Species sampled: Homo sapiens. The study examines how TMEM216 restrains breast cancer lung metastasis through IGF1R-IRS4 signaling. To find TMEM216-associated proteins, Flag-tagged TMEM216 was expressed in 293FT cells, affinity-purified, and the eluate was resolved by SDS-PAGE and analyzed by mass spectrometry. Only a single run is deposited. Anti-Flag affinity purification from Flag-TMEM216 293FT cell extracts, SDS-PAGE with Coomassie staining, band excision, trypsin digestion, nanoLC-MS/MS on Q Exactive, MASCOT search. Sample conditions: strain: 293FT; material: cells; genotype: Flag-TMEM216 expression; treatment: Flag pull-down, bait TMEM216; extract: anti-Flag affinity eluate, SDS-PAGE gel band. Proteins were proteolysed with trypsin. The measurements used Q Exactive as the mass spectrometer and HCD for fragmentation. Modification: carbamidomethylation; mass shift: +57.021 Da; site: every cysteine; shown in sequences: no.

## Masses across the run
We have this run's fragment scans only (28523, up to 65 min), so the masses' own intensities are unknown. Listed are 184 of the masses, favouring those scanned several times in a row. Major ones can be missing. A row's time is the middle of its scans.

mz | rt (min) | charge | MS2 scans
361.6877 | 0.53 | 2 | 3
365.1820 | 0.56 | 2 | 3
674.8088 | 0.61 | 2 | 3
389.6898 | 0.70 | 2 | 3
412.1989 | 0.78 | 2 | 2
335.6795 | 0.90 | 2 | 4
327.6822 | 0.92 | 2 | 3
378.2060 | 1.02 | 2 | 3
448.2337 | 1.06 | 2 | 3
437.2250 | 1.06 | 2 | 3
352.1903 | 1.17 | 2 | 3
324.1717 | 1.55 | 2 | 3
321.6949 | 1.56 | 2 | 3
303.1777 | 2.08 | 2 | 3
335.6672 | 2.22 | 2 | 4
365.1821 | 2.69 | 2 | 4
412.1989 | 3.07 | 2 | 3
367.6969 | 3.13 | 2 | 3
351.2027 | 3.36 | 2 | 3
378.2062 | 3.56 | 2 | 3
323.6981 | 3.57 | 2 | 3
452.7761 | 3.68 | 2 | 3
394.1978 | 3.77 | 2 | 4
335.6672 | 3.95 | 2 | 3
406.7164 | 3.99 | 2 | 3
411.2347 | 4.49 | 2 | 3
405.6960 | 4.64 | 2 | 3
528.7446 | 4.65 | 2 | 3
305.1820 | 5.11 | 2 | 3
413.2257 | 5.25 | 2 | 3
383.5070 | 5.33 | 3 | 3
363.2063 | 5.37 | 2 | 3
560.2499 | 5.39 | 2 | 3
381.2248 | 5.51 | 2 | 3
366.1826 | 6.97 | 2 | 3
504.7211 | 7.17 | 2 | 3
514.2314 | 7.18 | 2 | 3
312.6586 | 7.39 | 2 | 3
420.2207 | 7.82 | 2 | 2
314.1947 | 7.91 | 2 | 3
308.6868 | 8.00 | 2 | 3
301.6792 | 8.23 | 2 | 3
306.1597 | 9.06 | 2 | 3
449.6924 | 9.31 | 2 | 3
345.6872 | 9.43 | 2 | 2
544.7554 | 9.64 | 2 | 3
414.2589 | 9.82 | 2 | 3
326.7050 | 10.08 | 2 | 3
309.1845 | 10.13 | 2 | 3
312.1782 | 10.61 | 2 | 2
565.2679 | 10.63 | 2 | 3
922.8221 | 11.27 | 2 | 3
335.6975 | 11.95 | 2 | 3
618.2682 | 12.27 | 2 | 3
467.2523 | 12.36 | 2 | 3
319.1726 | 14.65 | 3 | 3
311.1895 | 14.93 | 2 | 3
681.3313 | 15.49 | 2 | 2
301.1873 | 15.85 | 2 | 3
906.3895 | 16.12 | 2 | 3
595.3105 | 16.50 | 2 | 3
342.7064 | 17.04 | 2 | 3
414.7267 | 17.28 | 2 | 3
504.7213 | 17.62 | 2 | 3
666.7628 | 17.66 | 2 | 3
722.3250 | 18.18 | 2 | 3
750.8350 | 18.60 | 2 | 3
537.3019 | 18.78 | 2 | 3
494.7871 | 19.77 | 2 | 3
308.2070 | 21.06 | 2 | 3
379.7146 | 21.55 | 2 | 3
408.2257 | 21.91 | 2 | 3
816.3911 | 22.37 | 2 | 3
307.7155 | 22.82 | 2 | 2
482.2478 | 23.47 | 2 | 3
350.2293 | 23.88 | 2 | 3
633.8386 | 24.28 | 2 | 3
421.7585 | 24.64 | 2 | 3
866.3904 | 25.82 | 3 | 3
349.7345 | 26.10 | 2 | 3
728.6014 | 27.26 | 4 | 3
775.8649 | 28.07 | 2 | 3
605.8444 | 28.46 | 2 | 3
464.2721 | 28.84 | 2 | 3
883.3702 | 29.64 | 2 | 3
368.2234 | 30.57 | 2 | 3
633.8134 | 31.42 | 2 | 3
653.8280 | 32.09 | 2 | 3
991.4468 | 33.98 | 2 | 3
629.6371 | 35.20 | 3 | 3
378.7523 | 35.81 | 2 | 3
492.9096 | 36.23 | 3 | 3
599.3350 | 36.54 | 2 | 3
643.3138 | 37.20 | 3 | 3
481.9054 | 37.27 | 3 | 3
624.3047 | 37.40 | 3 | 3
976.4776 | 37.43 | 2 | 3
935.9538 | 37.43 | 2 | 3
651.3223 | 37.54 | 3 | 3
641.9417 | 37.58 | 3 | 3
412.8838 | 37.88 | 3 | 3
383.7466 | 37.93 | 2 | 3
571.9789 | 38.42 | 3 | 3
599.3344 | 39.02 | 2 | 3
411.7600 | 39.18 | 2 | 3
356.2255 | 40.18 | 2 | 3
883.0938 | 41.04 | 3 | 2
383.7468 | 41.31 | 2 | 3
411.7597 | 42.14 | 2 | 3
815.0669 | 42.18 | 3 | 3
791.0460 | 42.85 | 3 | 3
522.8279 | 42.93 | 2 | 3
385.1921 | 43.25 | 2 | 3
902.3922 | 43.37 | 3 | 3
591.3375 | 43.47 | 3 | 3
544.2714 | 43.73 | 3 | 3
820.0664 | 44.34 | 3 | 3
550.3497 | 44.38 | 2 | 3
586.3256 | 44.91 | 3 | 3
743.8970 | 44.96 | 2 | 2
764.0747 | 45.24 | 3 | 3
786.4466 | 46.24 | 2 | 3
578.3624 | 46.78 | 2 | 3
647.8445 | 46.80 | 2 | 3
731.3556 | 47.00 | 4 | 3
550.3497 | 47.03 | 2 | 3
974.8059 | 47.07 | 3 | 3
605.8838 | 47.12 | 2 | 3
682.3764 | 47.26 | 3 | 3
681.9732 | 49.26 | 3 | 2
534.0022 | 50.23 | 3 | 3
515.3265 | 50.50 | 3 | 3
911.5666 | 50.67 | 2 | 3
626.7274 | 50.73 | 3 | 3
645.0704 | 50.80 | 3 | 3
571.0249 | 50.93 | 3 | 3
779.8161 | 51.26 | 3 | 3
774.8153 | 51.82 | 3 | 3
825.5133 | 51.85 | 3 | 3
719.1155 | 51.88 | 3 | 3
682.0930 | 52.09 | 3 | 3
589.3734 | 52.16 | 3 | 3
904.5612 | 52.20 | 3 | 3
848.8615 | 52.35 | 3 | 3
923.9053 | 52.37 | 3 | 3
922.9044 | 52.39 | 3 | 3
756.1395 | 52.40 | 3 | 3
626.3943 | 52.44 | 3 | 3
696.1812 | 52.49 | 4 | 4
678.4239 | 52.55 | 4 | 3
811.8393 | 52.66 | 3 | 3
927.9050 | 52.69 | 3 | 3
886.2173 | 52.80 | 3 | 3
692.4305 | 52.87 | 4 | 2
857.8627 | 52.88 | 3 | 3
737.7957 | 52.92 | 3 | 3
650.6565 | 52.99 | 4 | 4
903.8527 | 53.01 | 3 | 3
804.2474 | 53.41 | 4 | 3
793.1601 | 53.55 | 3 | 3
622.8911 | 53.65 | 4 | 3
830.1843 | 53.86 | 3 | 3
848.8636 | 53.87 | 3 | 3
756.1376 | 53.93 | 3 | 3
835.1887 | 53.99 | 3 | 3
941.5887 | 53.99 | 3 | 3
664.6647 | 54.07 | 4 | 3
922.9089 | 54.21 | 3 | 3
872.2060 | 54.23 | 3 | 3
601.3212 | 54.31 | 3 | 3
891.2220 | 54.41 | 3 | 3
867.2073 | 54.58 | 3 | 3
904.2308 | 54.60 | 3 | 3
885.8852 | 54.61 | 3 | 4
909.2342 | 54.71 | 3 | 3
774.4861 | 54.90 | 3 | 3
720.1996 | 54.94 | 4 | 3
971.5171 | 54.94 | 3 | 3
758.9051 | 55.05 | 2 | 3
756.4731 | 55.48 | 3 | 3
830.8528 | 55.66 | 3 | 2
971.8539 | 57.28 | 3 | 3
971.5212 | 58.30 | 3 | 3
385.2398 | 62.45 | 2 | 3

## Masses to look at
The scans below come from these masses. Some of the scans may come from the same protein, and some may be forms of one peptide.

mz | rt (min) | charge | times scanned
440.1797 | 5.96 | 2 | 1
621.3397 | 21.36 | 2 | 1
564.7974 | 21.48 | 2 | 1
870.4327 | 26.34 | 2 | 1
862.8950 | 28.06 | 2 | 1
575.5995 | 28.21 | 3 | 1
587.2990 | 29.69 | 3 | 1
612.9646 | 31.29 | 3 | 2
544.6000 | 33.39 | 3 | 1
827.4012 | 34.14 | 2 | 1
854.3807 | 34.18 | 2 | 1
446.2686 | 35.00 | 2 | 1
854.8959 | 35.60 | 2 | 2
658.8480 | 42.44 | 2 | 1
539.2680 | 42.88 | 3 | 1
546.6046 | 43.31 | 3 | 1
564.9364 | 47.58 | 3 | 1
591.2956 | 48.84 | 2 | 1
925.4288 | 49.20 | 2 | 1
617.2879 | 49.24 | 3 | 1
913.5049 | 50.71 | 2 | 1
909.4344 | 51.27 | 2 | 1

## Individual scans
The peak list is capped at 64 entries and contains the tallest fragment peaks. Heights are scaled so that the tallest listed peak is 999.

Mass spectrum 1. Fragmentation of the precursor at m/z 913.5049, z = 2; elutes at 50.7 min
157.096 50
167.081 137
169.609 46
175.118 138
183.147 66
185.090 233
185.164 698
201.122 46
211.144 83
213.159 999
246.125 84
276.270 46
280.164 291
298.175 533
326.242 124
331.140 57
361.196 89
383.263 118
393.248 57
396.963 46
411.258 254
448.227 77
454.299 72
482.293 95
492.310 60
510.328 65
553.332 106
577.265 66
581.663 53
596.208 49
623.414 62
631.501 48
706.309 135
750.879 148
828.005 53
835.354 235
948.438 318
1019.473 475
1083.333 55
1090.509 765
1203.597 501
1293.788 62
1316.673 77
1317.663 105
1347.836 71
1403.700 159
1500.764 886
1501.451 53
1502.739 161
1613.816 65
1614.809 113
Peptide call: LVLPSLLAALEEESWR
Assignment confidence: high, 99%
Competing matches: none in contention
What each peak is:
175.118 y(1)
361.196 y(2)
448.227 y(3)
577.265 y(4)
706.309 y(5)
835.354 y(6)
948.438 y(7)
1019.473 y(8)
1090.509 y(9)
1203.597 y(10)
1316.673 y(11)
1403.700 y(12)
1500.764 y(13)
750.879 y(13)²⁺
213.159 b(2)
326.242 b(3)
510.328 b(5)
623.414 b(6)
492.310 b(5)-H2O
185.164 a(2)
157.096 int. PS-CO
167.081 int. PS-H2O
183.147 int. LP-CO
185.090 int. PS
201.122 int. SL
211.144 int. LP
280.164 int. LPS-H2O
298.175 int. LPS
411.258 int. LPSL
482.293 int. PSLLA
553.332 int. PSLLAA

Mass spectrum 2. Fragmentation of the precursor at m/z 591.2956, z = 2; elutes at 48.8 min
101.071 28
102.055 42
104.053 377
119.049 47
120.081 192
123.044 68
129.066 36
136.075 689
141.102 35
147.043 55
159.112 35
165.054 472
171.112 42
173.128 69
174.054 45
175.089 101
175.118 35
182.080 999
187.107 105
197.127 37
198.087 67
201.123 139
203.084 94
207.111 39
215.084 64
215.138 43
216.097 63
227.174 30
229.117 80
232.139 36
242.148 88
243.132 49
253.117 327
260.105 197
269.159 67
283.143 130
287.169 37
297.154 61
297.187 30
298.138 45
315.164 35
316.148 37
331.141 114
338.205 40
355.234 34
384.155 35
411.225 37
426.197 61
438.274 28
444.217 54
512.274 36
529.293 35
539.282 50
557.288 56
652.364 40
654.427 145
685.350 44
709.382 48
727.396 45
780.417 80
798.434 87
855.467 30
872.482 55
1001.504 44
Peptide call: AGSVELLGAMAY
Assignment confidence: high, 99%
Competing matches: none in contention
What each peak is:
182.080 y(1)
253.117 y(2)
384.155 y(3)
129.066 b(2)
216.097 b(3)
315.164 b(4)
557.288 b(6)
727.396 b(8)
798.434 b(9)
198.087 b(3)-H2O
297.154 b(4)-H2O
426.197 b(5)-H2O
539.282 b(6)-H2O
652.364 b(7)-H2O
709.382 b(8)-H2O
780.417 b(9)-H2O
101.071 a(2)
287.169 a(4)
529.293 a(6)
159.112 int. SV-CO
171.112 int. LG
175.089 int. AM-CO
187.107 int. SV
201.123 int. VE-CO
203.084 int. AM
215.138 int. EL-CO
227.174 int. LL
229.117 int. VE
242.148 int. LGA
243.132 int. EL
260.105 int. GAM
298.138 int. SVE-H2O
316.148 int. SVE
331.141 int. GAMA
355.234 int. LLGA
102.055 Imm-E
104.053 Imm-M
136.075 Imm-Y

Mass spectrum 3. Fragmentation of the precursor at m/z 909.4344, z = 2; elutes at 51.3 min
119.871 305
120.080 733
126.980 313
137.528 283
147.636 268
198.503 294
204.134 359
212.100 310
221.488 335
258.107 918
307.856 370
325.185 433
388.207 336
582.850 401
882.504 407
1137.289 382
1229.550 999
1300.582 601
Peptide call: EGALFAFEMLCTMLGK
Assignment confidence: low, 60%
Competing matches: none of these - low, 40%
What each peak is:
204.134 y(2)
1229.550 y(10)
258.107 b(3)
120.080 Imm-F

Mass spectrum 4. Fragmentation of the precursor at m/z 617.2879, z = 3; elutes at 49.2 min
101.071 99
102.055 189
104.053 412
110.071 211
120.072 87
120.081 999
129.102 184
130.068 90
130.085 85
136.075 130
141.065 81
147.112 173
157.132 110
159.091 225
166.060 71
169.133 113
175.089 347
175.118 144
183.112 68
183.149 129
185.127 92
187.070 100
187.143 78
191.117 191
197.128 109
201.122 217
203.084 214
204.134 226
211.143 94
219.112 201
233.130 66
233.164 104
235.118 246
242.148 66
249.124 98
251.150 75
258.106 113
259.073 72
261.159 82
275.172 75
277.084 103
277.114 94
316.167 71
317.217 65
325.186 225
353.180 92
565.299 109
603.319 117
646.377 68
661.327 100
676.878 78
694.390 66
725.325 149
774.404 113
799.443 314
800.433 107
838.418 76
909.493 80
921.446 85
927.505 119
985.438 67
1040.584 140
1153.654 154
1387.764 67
Peptide call: EGALFAFEM(ox)LCTM(ox)LGK
Assignment confidence: high, 99%
Competing matches: none in contention
What each peak is:
147.112 y(1)
204.134 y(2)
317.217 y(3)
565.299 y(5)
725.325 y(6)
838.418 y(7)
985.438 y(8)
187.070 b(2)
258.106 b(3)
129.102 y(1)-H2O
130.085 y(1)-NH3
661.327 y(6)-CH4SO
921.446 y(8)-CH4SO
353.180 b(4)-H2O
102.055 a(1)
242.148 int. GAL
104.053 Imm-M
120.081 Imm-F

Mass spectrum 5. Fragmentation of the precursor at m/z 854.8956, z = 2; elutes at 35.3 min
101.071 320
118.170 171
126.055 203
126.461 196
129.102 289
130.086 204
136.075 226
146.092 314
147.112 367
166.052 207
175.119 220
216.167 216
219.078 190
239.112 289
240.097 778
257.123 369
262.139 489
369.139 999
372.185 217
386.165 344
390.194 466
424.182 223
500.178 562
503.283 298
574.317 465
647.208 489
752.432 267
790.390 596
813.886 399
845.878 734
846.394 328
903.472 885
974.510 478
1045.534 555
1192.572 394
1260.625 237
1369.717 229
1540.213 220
Peptide call: QQEMM(ox)AALTDAIQDK
Assignment confidence: high, 99%
Competing matches: none in contention
What each peak is:
147.112 y(1)
262.139 y(2)
390.194 y(3)
503.283 y(4)
574.317 y(5)
790.390 y(7)
903.472 y(8)
974.510 y(9)
1192.572 y(11)
257.123 b(2)
386.165 b(3)
129.102 y(1)-H2O
130.086 y(1)-NH3
372.185 y(3)-H2O
239.112 b(2)-H2O
240.097 b(2)-NH3
369.139 b(3)-NH3
500.178 b(4)-NH3
647.208 b(5)-NH3
101.071 a(1)
219.078 int. M(ox)A

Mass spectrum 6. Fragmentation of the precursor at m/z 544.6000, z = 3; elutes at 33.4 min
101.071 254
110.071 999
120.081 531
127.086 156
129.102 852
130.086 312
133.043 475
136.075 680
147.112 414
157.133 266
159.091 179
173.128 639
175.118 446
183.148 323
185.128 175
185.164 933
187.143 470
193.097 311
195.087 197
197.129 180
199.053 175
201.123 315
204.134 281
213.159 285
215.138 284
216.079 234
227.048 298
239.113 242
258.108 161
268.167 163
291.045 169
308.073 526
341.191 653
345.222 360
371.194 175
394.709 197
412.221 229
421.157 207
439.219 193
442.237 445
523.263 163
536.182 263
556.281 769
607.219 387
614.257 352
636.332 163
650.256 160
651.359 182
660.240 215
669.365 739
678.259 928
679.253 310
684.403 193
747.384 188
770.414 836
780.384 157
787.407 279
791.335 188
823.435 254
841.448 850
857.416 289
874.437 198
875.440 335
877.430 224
Peptide call: CM(ox)LDAALATLNTHGK
Assignment confidence: high, 99%
Competing matches: none in contention
What each peak is:
147.112 y(1)
204.134 y(2)
341.191 y(3)
442.237 y(4)
556.281 y(5)
669.365 y(6)
770.414 y(7)
841.448 y(8)
308.073 b(2)
421.157 b(3)
536.182 b(4)
607.219 b(5)
678.259 b(6)
791.335 b(7)
129.102 y(1)-H2O
130.086 y(1)-NH3
651.359 y(6)-H2O
823.435 y(8)-H2O
412.221 y(8)-H2O²⁺
614.257 b(6)-CH4SO
660.240 b(6)-H2O
133.043 a(1)
650.256 a(6)
523.263 precursor-CH4SO³⁺
157.133 int. AL-CO
185.128 int. AL
187.143 int. TL-CO
195.087 int. HG
197.129 int. TL-H2O
215.138 int. TL
239.113 int. TH
258.108 int. DAA
110.071 Imm-H

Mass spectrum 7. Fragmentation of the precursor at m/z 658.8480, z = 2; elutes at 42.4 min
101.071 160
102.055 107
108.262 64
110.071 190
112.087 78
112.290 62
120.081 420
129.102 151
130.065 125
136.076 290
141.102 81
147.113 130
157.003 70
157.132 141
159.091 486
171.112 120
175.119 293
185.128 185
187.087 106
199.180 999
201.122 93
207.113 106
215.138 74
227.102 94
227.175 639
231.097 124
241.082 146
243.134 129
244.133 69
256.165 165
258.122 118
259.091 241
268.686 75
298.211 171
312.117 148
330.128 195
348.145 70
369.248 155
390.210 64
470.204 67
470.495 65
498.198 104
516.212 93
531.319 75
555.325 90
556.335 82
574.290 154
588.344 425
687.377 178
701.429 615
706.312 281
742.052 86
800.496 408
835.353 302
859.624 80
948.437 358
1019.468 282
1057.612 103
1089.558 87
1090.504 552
Against scan 1, the neutral mass is about 509.31 Da lighter. The peaks in common include scan 1's y(1), y(5), y(6), y(7), y(8) and y(9).
Peptide call: LLAALEEESWR
Assignment confidence: high, 99%
Competing matches: none in contention
What each peak is:
175.119 y(1)
706.312 y(5)
835.353 y(6)
948.437 y(7)
1019.468 y(8)
1090.504 y(9)
227.175 b(2)
298.211 b(3)
369.248 b(4)
199.180 a(2)
256.165 int. LAA
102.055 Imm-E
112.087 Imm-R-NH3
159.091 Imm-W

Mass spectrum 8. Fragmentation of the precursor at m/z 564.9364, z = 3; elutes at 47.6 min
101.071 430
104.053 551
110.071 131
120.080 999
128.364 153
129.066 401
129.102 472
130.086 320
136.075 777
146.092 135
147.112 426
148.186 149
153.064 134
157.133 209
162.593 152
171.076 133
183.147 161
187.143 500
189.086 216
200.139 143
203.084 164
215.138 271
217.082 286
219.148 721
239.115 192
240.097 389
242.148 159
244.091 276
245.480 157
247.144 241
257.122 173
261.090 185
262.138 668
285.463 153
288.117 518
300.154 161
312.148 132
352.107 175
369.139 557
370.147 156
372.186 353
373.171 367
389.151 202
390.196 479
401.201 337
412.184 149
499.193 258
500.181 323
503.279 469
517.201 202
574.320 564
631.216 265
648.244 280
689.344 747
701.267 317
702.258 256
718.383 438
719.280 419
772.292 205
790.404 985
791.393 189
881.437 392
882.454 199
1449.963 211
Relative to scan 5, this peptide measures about 15.99 Da lighter. Recurring here: scan 5's b(2), y(1), y(2), y(3), y(4) and y(5).
Peptide call: QQEMMAALTDAIQDK
Assignment confidence: high, 99%
Competing matches: none in contention
What each peak is:
147.112 y(1)
262.138 y(2)
390.196 y(3)
503.279 y(4)
574.320 y(5)
689.344 y(6)
257.122 b(2)
517.201 b(4)
648.244 b(5)
719.280 b(6)
129.102 y(1)-H2O
130.086 y(1)-NH3
372.186 y(3)-H2O
373.171 y(3)-NH3
239.115 b(2)-H2O
240.097 b(2)-NH3
369.139 b(3)-NH3
499.193 b(4)-H2O
500.181 b(4)-NH3
631.216 b(5)-NH3
701.267 b(6)-H2O
702.258 b(6)-NH3
101.071 a(1)
187.143 int. LT-CO
189.086 int. TD-CO
203.084 int. MA
215.138 int. LT
217.082 int. TD
242.148 int. IQ
244.091 int. QD
261.090 int. EM
288.117 int. TDA
300.154 int. DAI
401.201 int. ALTD
104.053 Imm-M

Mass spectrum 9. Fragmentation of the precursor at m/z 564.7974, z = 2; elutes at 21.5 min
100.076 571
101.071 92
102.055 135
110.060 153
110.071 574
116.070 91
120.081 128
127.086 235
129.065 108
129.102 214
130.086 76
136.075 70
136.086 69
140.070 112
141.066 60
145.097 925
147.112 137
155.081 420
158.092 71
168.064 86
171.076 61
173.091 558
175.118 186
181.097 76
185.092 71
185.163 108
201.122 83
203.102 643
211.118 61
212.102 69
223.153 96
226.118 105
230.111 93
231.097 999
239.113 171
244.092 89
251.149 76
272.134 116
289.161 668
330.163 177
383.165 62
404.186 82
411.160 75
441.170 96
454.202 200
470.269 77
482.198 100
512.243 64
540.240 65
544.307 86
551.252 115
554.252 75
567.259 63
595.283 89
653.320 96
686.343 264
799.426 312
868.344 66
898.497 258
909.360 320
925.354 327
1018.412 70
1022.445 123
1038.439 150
Peptide call: TEVLTDSHVK
Assignment confidence: high, 99%
Competing matches: none in contention
What each peak is:
147.112 y(1)
470.269 y(4)
686.343 y(6)
799.426 y(7)
898.497 y(8)
231.097 b(2)
330.163 b(3)
129.102 y(1)-H2O
130.086 y(1)-NH3
203.102 a(2)
441.170 int. TDSH
102.055 Imm-E
110.071 Imm-H

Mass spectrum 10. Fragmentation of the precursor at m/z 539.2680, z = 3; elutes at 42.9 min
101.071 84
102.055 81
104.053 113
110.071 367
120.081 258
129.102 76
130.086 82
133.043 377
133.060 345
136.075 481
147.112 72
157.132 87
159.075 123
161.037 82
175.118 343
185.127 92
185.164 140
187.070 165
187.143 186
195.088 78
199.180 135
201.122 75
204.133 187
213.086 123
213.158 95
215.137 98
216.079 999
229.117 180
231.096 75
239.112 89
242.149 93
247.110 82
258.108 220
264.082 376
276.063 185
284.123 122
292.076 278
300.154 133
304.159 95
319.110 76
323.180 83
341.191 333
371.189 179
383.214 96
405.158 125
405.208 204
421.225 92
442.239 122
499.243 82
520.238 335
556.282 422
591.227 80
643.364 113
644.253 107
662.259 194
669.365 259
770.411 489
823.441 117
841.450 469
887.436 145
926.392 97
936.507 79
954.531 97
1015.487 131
Relative to scan 6, the neutral mass is about 16.00 Da lighter. The peaks in common include that scan's y(1), y(2), y(3), y(4), y(5), y(6), y(7) and y(8). Shifted by that mass: that scan's b(2) to 292.076, b(3) to 405.158, b(5) to 591.227, b(6) to 662.259.
Peptide call: CMLDAALATLNTHGK
Assignment confidence: high, 99%
Competing matches: none in contention
What each peak is:
147.112 y(1)
204.133 y(2)
341.191 y(3)
442.239 y(4)
556.282 y(5)
669.365 y(6)
770.411 y(7)
841.450 y(8)
421.225 y(8)²⁺
954.531 y(9)
292.076 b(2)
405.158 b(3)
591.227 b(5)
662.259 b(6)
129.102 y(1)-H2O
130.086 y(1)-NH3
323.180 y(3)-H2O
823.441 y(8)-H2O
644.253 b(6)-H2O
133.043 a(1)
264.082 a(2)
157.132 int. AL-CO
159.075 int. DA-CO
185.127 int. AL
187.070 int. DA
187.143 int. TL-CO
195.088 int. HG
201.122 int. LD-CO
215.137 int. TL
229.117 int. LD
239.112 int. TH
258.108 int. DAA
300.154 int. LDA
371.189 int. LDAA
104.053 Imm-M
110.071 Imm-H

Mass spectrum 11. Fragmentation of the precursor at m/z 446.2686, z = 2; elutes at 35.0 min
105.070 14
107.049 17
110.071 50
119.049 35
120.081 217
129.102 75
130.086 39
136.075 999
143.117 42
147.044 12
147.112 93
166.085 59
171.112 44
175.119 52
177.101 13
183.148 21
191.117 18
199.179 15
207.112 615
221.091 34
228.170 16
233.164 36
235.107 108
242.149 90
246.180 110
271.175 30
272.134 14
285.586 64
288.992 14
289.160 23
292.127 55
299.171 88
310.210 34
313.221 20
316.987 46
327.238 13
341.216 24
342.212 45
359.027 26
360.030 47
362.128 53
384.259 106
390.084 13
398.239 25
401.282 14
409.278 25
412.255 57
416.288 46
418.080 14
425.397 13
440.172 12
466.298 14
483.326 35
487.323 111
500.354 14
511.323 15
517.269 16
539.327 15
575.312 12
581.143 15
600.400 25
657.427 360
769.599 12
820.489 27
Peptide call: AYGLAGLVK
Assignment confidence: high, 99%
Competing matches: none in contention
What each peak is:
147.112 y(1)
246.180 y(2)
416.288 y(4)
487.323 y(5)
600.400 y(6)
657.427 y(7)
820.489 y(8)
235.107 b(2)
292.127 b(3)
129.102 y(1)-H2O
130.086 y(1)-NH3
228.170 y(2)-H2O
207.112 a(2)
143.117 int. GL-CO
171.112 int. GL
221.091 int. YG
242.149 int. GLA
299.171 int. GLAG
341.216 int. AGLV
136.075 Imm-Y

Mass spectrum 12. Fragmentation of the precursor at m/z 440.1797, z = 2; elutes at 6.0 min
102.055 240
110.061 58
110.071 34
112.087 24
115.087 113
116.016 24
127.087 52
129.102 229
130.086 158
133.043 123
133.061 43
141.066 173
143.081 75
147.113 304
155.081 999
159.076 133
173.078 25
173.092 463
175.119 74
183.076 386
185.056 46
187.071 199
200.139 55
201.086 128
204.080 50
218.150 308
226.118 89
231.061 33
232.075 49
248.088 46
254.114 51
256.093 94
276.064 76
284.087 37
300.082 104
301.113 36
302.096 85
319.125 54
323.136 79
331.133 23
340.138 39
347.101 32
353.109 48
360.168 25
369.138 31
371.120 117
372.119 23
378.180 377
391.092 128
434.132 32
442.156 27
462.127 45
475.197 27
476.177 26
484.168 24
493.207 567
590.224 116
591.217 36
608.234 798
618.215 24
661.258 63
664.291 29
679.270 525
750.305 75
Peptide call: EAADDCAK
Assignment confidence: high, 99%
Competing matches: none in contention
What each peak is:
147.113 y(1)
218.150 y(2)
378.180 y(3)
493.207 y(4)
608.234 y(5)
679.270 y(6)
340.138 y(6)²⁺
750.305 y(7)
201.086 b(2)
129.102 y(1)-H2O
130.086 y(1)-NH3
200.139 y(2)-H2O
360.168 y(3)-H2O
475.197 y(4)-H2O
476.177 y(4)-NH3
590.224 y(5)-H2O
661.258 y(6)-H2O
331.133 y(6)-H2O²⁺
183.076 b(2)-H2O
254.114 b(3)-H2O
369.138 b(4)-H2O
484.168 b(5)-H2O
102.055 a(1)
173.092 a(2)
115.087 int. AA-CO
143.081 int. AA
159.076 int. AD-CO
187.071 int. AD
204.080 int. CA-CO
231.061 int. DD
232.075 int. CA
276.064 int. DC
302.096 int. ADD
347.101 int. DCA
391.092 int. DDC
462.127 int. ADDC
133.043 Imm-C(cam)

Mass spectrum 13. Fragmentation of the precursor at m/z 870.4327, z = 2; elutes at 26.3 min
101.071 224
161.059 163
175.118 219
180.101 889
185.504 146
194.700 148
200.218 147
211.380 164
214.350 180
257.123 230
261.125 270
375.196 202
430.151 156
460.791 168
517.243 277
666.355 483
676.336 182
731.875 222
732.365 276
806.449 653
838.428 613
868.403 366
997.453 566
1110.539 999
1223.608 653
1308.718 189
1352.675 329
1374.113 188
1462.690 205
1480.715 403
Peptide call: LM(ox)QQLLESDKYAER
Assignment confidence: high, 99%
Competing matches: none in contention
What each peak is:
175.118 y(1)
375.196 y(3)
666.355 y(5)
868.403 y(7)
997.453 y(8)
1110.539 y(9)
1223.608 y(10)
676.336 y(11)²⁺
261.125 b(2)
517.243 b(4)
1462.690 y(12)-NH3
838.428 precursor-CH4SO²⁺
257.123 int. QQ
101.071 Imm-Q

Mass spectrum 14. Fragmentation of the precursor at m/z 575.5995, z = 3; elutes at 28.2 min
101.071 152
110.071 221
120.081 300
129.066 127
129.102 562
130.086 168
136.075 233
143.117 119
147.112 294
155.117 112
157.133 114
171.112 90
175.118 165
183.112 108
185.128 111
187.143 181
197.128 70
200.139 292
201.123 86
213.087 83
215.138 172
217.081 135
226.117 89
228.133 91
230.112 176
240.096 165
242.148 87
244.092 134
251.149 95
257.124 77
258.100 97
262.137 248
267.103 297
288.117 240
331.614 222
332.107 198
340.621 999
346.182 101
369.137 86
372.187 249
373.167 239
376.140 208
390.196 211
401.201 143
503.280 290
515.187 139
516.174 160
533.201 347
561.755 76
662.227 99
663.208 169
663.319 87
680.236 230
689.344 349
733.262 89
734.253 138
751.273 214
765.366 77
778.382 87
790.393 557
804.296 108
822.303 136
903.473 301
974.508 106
Compared with scan 5, the neutral mass is about 16.00 Da heavier. The peaks in common include that scan's b(2), y(1), y(2), y(3), y(4), y(7), y(8) and y(9).
Peptide call: QQEM(ox)M(ox)AALTDAIQDK
Assignment confidence: high, 99%
Competing matches: none in contention
What each peak is:
147.112 y(1)
262.137 y(2)
390.196 y(3)
503.280 y(4)
689.344 y(6)
790.393 y(7)
903.473 y(8)
974.508 y(9)
257.124 b(2)
533.201 b(4)
680.236 b(5)
751.273 b(6)
822.303 b(7)
129.102 y(1)-H2O
130.086 y(1)-NH3
372.187 y(3)-H2O
373.167 y(3)-NH3
240.096 b(2)-NH3
369.137 b(3)-NH3
515.187 b(4)-H2O
516.174 b(4)-NH3
662.227 b(5)-H2O
663.208 b(5)-NH3
733.262 b(6)-H2O
734.253 b(6)-NH3
804.296 b(7)-H2O
101.071 a(1)
157.133 int. AL-CO
185.128 int. AL
187.143 int. LT-CO
197.128 int. LT-H2O
215.138 int. LT
217.081 int. TD
242.148 int. IQ
244.092 int. QD
288.117 int. TDA
401.201 int. ALTD

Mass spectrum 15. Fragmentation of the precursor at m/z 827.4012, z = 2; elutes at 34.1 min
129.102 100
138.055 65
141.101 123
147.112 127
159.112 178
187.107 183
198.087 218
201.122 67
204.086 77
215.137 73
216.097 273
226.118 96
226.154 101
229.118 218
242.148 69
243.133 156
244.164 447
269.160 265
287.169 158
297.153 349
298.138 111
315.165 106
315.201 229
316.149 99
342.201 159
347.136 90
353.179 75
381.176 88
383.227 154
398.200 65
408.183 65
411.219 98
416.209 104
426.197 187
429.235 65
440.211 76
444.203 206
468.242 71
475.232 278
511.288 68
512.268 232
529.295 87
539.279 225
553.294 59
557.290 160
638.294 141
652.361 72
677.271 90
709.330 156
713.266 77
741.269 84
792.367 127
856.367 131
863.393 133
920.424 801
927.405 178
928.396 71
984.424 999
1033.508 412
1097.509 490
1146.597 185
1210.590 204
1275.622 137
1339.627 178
Compared with scan 2, the neutral mass is about 472.21 Da heavier. Recurring here: scan 2's b(3), b(4) and b(6). Moved by the same mass: that scan's y(3) to 856.367 (y(7) here).
Peptide call: AGSVELLGAM(ox)AYCAPK
Assignment confidence: high, 99%
Competing matches: none in contention
What each peak is:
147.112 y(1)
244.164 y(2)
315.201 y(3)
475.232 y(4)
638.294 y(5)
709.330 y(6)
856.367 y(7)
927.405 y(8)
984.424 y(9)
1097.509 y(10)
1210.590 y(11)
216.097 b(3)
315.165 b(4)
444.203 b(5)
557.290 b(6)
129.102 y(1)-H2O
226.154 y(2)-H2O
792.367 y(7)-CH4SO
920.424 y(9)-CH4SO
1033.508 y(10)-CH4SO
1146.597 y(11)-CH4SO
198.087 b(3)-H2O
297.153 b(4)-H2O
426.197 b(5)-H2O
539.279 b(6)-H2O
652.361 b(7)-H2O
287.169 a(4)
416.209 a(5)
529.295 a(6)
159.112 int. SV-CO
187.107 int. SV
201.122 int. VE-CO
215.137 int. EL-CO
229.118 int. VE
242.148 int. LGA
243.133 int. EL
298.138 int. SVE-H2O
316.149 int. SVE
342.201 int. VEL
347.136 int. GAM(ox)A
429.235 int. SVEL

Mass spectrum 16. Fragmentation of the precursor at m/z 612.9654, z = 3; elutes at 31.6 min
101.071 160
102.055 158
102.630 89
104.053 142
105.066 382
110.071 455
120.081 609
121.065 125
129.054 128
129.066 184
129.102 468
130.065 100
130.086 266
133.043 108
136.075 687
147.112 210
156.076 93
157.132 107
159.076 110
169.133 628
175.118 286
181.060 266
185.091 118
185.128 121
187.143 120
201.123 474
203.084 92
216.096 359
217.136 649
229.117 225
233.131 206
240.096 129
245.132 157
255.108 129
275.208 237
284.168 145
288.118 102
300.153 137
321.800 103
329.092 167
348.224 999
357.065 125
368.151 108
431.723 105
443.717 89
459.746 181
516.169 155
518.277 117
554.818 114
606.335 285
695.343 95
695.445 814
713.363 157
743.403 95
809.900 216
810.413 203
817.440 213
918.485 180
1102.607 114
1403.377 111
Relative to scan 5, this peptide measures about 128.10 Da heavier. The peaks in common include that scan's y(1). Shifted by that mass: that scan's y(7) to 918.485 (y(8) here), y(9) to 1102.607 (y(10) here).
Peptide call: QQEM(ox)MAALTDAIQDKK
Assignment confidence: medium, 70%
Competing matches: QQEMM(ox)AALTDAIQDKK - very low, 15%
What each peak is for the first candidate:
147.112 y(1)
275.208 y(2)
817.440 y(7)
918.485 y(8)
459.746 y(8)²⁺
1102.607 y(10)
129.102 y(1)-H2O
130.086 y(1)-NH3
240.096 b(2)-NH3
368.151 b(3)-H2O
516.169 b(4)-NH3
101.071 a(1)
102.055 Imm-E
104.053 Imm-M

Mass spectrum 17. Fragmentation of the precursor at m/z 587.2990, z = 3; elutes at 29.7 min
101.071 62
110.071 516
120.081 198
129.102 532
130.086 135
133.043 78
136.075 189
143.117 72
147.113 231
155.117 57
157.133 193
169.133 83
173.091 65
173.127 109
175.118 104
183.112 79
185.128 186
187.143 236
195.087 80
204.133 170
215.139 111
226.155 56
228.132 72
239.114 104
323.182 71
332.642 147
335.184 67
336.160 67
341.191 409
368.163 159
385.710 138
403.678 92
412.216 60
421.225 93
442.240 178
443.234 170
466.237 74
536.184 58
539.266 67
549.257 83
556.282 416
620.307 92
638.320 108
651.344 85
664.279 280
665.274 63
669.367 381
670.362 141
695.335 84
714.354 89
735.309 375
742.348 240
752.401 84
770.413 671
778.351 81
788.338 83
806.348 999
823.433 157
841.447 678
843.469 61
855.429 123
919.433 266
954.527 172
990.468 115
Compared with scan 6, this peptide measures about 128.10 Da heavier. Shared peaks include that scan's y(1), y(2), y(3), y(4), y(5), y(6), y(7) and y(8). Moved by the same mass: scan 6's b(3) to 549.257 (b(4) here), b(4) to 664.279 (b(5) here), b(5) to 735.309 (b(6) here), b(6) to 806.348 (b(7) here), b(7) to 919.433 (b(8) here).
Peptide call: KCM(ox)LDAALATLNTHGK
Assignment confidence: high, 99%
Competing matches: none in contention
What each peak is:
147.113 y(1)
204.133 y(2)
341.191 y(3)
442.240 y(4)
556.282 y(5)
669.367 y(6)
335.184 y(6)²⁺
770.413 y(7)
385.710 y(7)²⁺
841.447 y(8)
421.225 y(8)²⁺
954.527 y(9)
549.257 b(4)
664.279 b(5)
332.642 b(5)²⁺
735.309 b(6)
368.163 b(6)²⁺
806.348 b(7)
403.678 b(7)²⁺
919.433 b(8)
990.468 b(9)
129.102 y(1)-H2O
130.086 y(1)-NH3
323.182 y(3)-H2O
752.401 y(7)-H2O
823.433 y(8)-H2O
742.348 b(7)-CH4SO
788.338 b(7)-H2O
855.429 b(8)-CH4SO
778.351 a(7)
157.133 int. AL-CO
173.091 int. AT
185.128 int. AL
187.143 int. TL-CO
195.087 int. HG
215.139 int. TL
228.132 int. LN
239.114 int. TH
466.237 int. LNTH
536.184 int. CM(ox)LD
110.071 Imm-H
133.043 Imm-C(cam)

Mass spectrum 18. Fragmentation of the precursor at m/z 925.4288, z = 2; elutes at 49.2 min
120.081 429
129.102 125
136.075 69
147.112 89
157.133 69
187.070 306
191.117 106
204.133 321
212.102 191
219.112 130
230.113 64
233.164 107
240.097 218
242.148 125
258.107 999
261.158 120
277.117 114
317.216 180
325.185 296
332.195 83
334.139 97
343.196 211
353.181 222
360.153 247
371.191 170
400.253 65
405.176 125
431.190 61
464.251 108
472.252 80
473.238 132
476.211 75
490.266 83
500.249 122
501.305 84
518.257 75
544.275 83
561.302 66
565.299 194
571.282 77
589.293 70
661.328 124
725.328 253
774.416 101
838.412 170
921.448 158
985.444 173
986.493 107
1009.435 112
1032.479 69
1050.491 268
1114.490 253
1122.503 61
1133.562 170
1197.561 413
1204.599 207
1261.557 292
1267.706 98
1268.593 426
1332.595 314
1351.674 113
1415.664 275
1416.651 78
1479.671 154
The same neutral mass as scan 4, at another charge and at about the same time. The peaks in common include scan 4's b(3), y(1), y(2), y(3), y(5), y(6), y(7) and y(8).
Peptide call: EGALFAFEM(ox)LCTM(ox)LGK
Assignment confidence: high, 99%
Competing matches: none in contention
What each peak is:
147.112 y(1)
204.133 y(2)
317.216 y(3)
464.251 y(4)
565.299 y(5)
725.328 y(6)
838.412 y(7)
985.444 y(8)
1114.490 y(9)
1261.557 y(10)
1332.595 y(11)
1479.671 y(12)
187.070 b(2)
258.107 b(3)
371.191 b(4)
518.257 b(5)
589.293 b(6)
129.102 y(1)-H2O
400.253 y(4)-CH4SO
661.328 y(6)-CH4SO
774.416 y(7)-CH4SO
921.448 y(8)-CH4SO
1050.491 y(9)-CH4SO
1197.561 y(10)-CH4SO
1268.593 y(11)-CH4SO
1415.664 y(12)-CH4SO
240.097 b(3)-H2O
353.181 b(4)-H2O
500.249 b(5)-H2O
571.282 b(6)-H2O
230.113 a(3)
343.196 a(4)
490.266 a(5)
561.302 a(6)
191.117 int. FA-CO
219.112 int. FA
233.164 int. LF-CO
242.148 int. GAL
261.158 int. LF
277.117 int. FE
332.195 int. ALF
120.081 Imm-F

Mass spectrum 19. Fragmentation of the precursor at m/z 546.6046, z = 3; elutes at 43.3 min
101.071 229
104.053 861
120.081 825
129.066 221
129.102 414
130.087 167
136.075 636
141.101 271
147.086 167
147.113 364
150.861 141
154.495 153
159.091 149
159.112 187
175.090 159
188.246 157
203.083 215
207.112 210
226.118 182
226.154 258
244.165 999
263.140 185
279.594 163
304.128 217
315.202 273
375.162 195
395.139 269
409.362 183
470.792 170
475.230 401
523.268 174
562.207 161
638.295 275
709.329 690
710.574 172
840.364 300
Relative to scan 15, this peptide measures about 16.00 Da lighter. Recurring here: scan 15's y(1), y(2), y(3), y(4), y(5) and y(6). Shifted by that mass: scan 15's y(7) to 840.364.
Peptide call: AGSVELLGAMAYCAPK
Assignment confidence: high, 99%
Competing matches: none in contention
What each peak is:
147.113 y(1)
244.165 y(2)
315.202 y(3)
475.230 y(4)
638.295 y(5)
709.329 y(6)
840.364 y(7)
129.066 b(2)
129.102 y(1)-H2O
130.087 y(1)-NH3
226.154 y(2)-H2O
101.071 a(2)
175.090 int. AM-CO
203.083 int. AM
395.139 int. AYC
104.053 Imm-M
136.075 Imm-Y

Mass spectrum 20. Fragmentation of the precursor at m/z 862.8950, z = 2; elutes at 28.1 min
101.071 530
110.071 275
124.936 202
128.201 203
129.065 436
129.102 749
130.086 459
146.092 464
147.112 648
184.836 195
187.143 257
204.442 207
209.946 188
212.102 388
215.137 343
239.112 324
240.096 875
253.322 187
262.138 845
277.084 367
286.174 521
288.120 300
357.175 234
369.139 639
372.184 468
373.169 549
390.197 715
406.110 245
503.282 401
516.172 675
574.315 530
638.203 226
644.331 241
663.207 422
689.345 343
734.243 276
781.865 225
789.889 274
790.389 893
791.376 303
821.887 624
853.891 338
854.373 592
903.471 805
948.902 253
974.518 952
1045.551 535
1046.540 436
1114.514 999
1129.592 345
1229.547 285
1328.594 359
The same neutral mass as scan 14, at another charge and at about the same time. Recurring here: scan 14's y(1), y(2), y(3), y(4), y(6), y(7), y(8) and y(9).
Peptide call: QQEM(ox)M(ox)AALTDAIQDK
Assignment confidence: high, 99%
Competing matches: none in contention
What each peak is:
147.112 y(1)
262.138 y(2)
390.197 y(3)
503.282 y(4)
574.315 y(5)
689.345 y(6)
790.389 y(7)
903.471 y(8)
974.518 y(9)
1045.551 y(10)
129.102 y(1)-H2O
130.086 y(1)-NH3
372.184 y(3)-H2O
373.169 y(3)-NH3
239.112 b(2)-H2O
240.096 b(2)-NH3
369.139 b(3)-NH3
516.172 b(4)-NH3
663.207 b(5)-NH3
734.243 b(6)-NH3
101.071 a(1)
853.891 precursor-H2O²⁺
854.373 precursor-NH3²⁺
187.143 int. LT-CO
215.137 int. LT
277.084 int. EM(ox)
286.174 int. ALT
288.120 int. TDA
357.175 int. IQD

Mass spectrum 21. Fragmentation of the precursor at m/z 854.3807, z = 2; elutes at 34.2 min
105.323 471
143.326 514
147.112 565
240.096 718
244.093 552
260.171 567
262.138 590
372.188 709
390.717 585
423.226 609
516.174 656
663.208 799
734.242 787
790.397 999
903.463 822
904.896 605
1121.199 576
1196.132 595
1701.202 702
Against scan 5, the neutral mass is about 1.03 Da lighter. The peaks in common include that scan's y(1), y(2), y(7) and y(8).
Peptide call: (pyro)-QQEM(ox)M(ox)AALTDAIQDK
Assignment confidence: high, 99%
Competing matches: none in contention
What each peak is:
147.112 y(1)
262.138 y(2)
790.397 y(7)
903.463 y(8)
240.096 b(2)
516.174 b(4)
663.208 b(5)
734.242 b(6)
372.188 y(3)-H2O
244.093 int. QD

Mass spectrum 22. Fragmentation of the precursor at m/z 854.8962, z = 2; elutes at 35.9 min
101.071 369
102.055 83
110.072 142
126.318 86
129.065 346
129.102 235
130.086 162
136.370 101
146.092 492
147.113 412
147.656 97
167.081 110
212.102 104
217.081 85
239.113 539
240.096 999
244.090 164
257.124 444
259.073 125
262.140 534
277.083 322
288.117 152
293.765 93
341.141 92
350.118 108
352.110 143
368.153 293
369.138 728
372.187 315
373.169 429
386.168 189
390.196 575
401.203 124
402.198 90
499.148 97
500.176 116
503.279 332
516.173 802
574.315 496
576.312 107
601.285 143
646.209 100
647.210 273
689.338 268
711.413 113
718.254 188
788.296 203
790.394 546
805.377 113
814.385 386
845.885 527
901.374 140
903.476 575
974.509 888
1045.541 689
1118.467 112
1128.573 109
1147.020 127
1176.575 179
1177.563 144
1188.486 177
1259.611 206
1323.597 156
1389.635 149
Same precursor as scan 5. A modification may sit on another residue here, which would move the fragments between the two sites. Shared peaks include scan 5's y(1), y(2), y(3), y(4), y(5), y(7), y(8) and y(9).
Peptide call: QQEM(ox)MAALTDAIQDK
Assignment confidence: fairly high, 95%
Competing matches: none in contention
What each peak is:
147.113 y(1)
262.140 y(2)
390.196 y(3)
503.279 y(4)
574.315 y(5)
689.338 y(6)
790.394 y(7)
903.476 y(8)
974.509 y(9)
1045.541 y(10)
1176.575 y(11)
1323.597 y(12)
257.124 b(2)
386.168 b(3)
129.102 y(1)-H2O
130.086 y(1)-NH3
372.187 y(3)-H2O
373.169 y(3)-NH3
239.113 b(2)-H2O
240.096 b(2)-NH3
368.153 b(3)-H2O
369.138 b(3)-NH3
516.173 b(4)-NH3
647.210 b(5)-NH3
718.254 b(6)-NH3
788.296 b(7)-H2O
901.374 b(8)-H2O
1118.467 b(10)-NH3
1188.486 b(11)-H2O
101.071 a(1)
845.885 precursor-H2O²⁺
217.081 int. TD
244.090 int. QD
259.073 int. EM(ox)-H2O
277.083 int. EM(ox)
288.117 int. TDA
350.118 int. M(ox)MA
401.203 int. ALTD
102.055 Imm-E

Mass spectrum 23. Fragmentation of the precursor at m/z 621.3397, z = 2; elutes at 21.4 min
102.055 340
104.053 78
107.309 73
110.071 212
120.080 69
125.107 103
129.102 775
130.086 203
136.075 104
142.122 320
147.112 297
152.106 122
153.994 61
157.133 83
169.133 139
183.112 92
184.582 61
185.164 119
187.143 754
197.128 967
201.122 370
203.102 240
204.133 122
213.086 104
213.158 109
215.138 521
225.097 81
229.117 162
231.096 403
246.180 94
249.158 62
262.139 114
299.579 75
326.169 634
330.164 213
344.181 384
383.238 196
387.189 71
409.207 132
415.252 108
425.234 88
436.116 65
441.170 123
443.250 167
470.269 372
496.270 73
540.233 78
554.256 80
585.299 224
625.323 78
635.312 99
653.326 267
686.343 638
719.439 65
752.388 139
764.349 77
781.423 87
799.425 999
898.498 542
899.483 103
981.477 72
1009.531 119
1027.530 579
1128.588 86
Relative to scan 9, the neutral mass is about 113.08 Da heavier. The peaks in common include that scan's y(1), y(4), y(6), y(7) and y(8). Moved by the same mass: that scan's b(2) to 344.181 (b(3) here), b(3) to 443.250 (b(4) here).
Peptide call: LTEVLTDSHVK
Assignment confidence: high, 99%
Competing matches: none in contention
What each peak is:
147.112 y(1)
246.180 y(2)
383.238 y(3)
470.269 y(4)
585.299 y(5)
686.343 y(6)
799.425 y(7)
898.498 y(8)
1027.530 y(9)
1128.588 y(10)
215.138 b(2)
344.181 b(3)
443.250 b(4)
129.102 y(1)-H2O
130.086 y(1)-NH3
781.423 y(7)-H2O
1009.531 y(9)-H2O
197.128 b(2)-H2O
326.169 b(3)-H2O
425.234 b(4)-H2O
187.143 a(2)
415.252 a(4)
185.164 int. VL-CO
201.122 int. EV-CO
203.102 int. TE-CO
213.086 int. TE-H2O
213.158 int. VL
225.097 int. SH
229.117 int. EV
231.096 int. TE
330.164 int. TEV
441.170 int. TDSH
102.055 Imm-E
110.071 Imm-H

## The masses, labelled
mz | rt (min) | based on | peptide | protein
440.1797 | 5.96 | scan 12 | EAADDCAK | GCN1
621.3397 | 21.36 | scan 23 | LTEVLTDSHVK | GCN1
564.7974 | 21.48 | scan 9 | TEVLTDSHVK | GCN1
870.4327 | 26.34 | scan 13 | LM(ox)QQLLESDKYAER | GCN1
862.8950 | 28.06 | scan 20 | QQEM(ox)M(ox)AALTDAIQDK | GCN1
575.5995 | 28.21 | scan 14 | QQEM(ox)M(ox)AALTDAIQDK | GCN1
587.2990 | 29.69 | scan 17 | KCM(ox)LDAALATLNTHGK | GCN1
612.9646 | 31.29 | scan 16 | QQEM(ox)MAALTDAIQDKK (site uncertain) | GCN1
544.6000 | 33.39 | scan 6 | CM(ox)LDAALATLNTHGK | GCN1
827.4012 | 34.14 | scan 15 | AGSVELLGAM(ox)AYCAPK | GCN1
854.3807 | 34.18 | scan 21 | (pyro)-QQEM(ox)M(ox)AALTDAIQDK | GCN1
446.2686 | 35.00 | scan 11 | AYGLAGLVK | GCN1
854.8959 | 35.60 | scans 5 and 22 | QQEMM(ox)AALTDAIQDK | GCN1
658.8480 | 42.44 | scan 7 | LLAALEEESWR | GCN1
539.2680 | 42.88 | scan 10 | CMLDAALATLNTHGK | GCN1
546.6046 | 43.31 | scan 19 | AGSVELLGAMAYCAPK | GCN1
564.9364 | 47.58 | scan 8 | QQEMMAALTDAIQDK | GCN1
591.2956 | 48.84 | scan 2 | AGSVELLGAMAY | GCN1
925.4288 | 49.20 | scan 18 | EGALFAFEM(ox)LCTM(ox)LGK | GCN1
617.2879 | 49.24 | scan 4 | EGALFAFEM(ox)LCTM(ox)LGK | GCN1
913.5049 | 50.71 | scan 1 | LVLPSLLAALEEESWR | GCN1
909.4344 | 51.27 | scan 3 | EGALFAFEMLCTMLGK (uncertain) | GCN1, if the peptide is right

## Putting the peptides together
- Scans 1, 2, 4, 5, 6, 7, 8, 9, 10, 11, 12, 13, 14, 15, 16, 17, 18, 19, 20, 21, 22 and 23: 14 peptides of Stalled ribosome sensor GCN1 (GCN1, Q92616). These scans cover residues 1274-1289, 1381-1394, 1398-1406, 1415-1430, 1436-1451, 1477-1484, 1497-1512, 1515-1530 and 1543-1553 of its 2671 residues. Scan 3 may belong here too.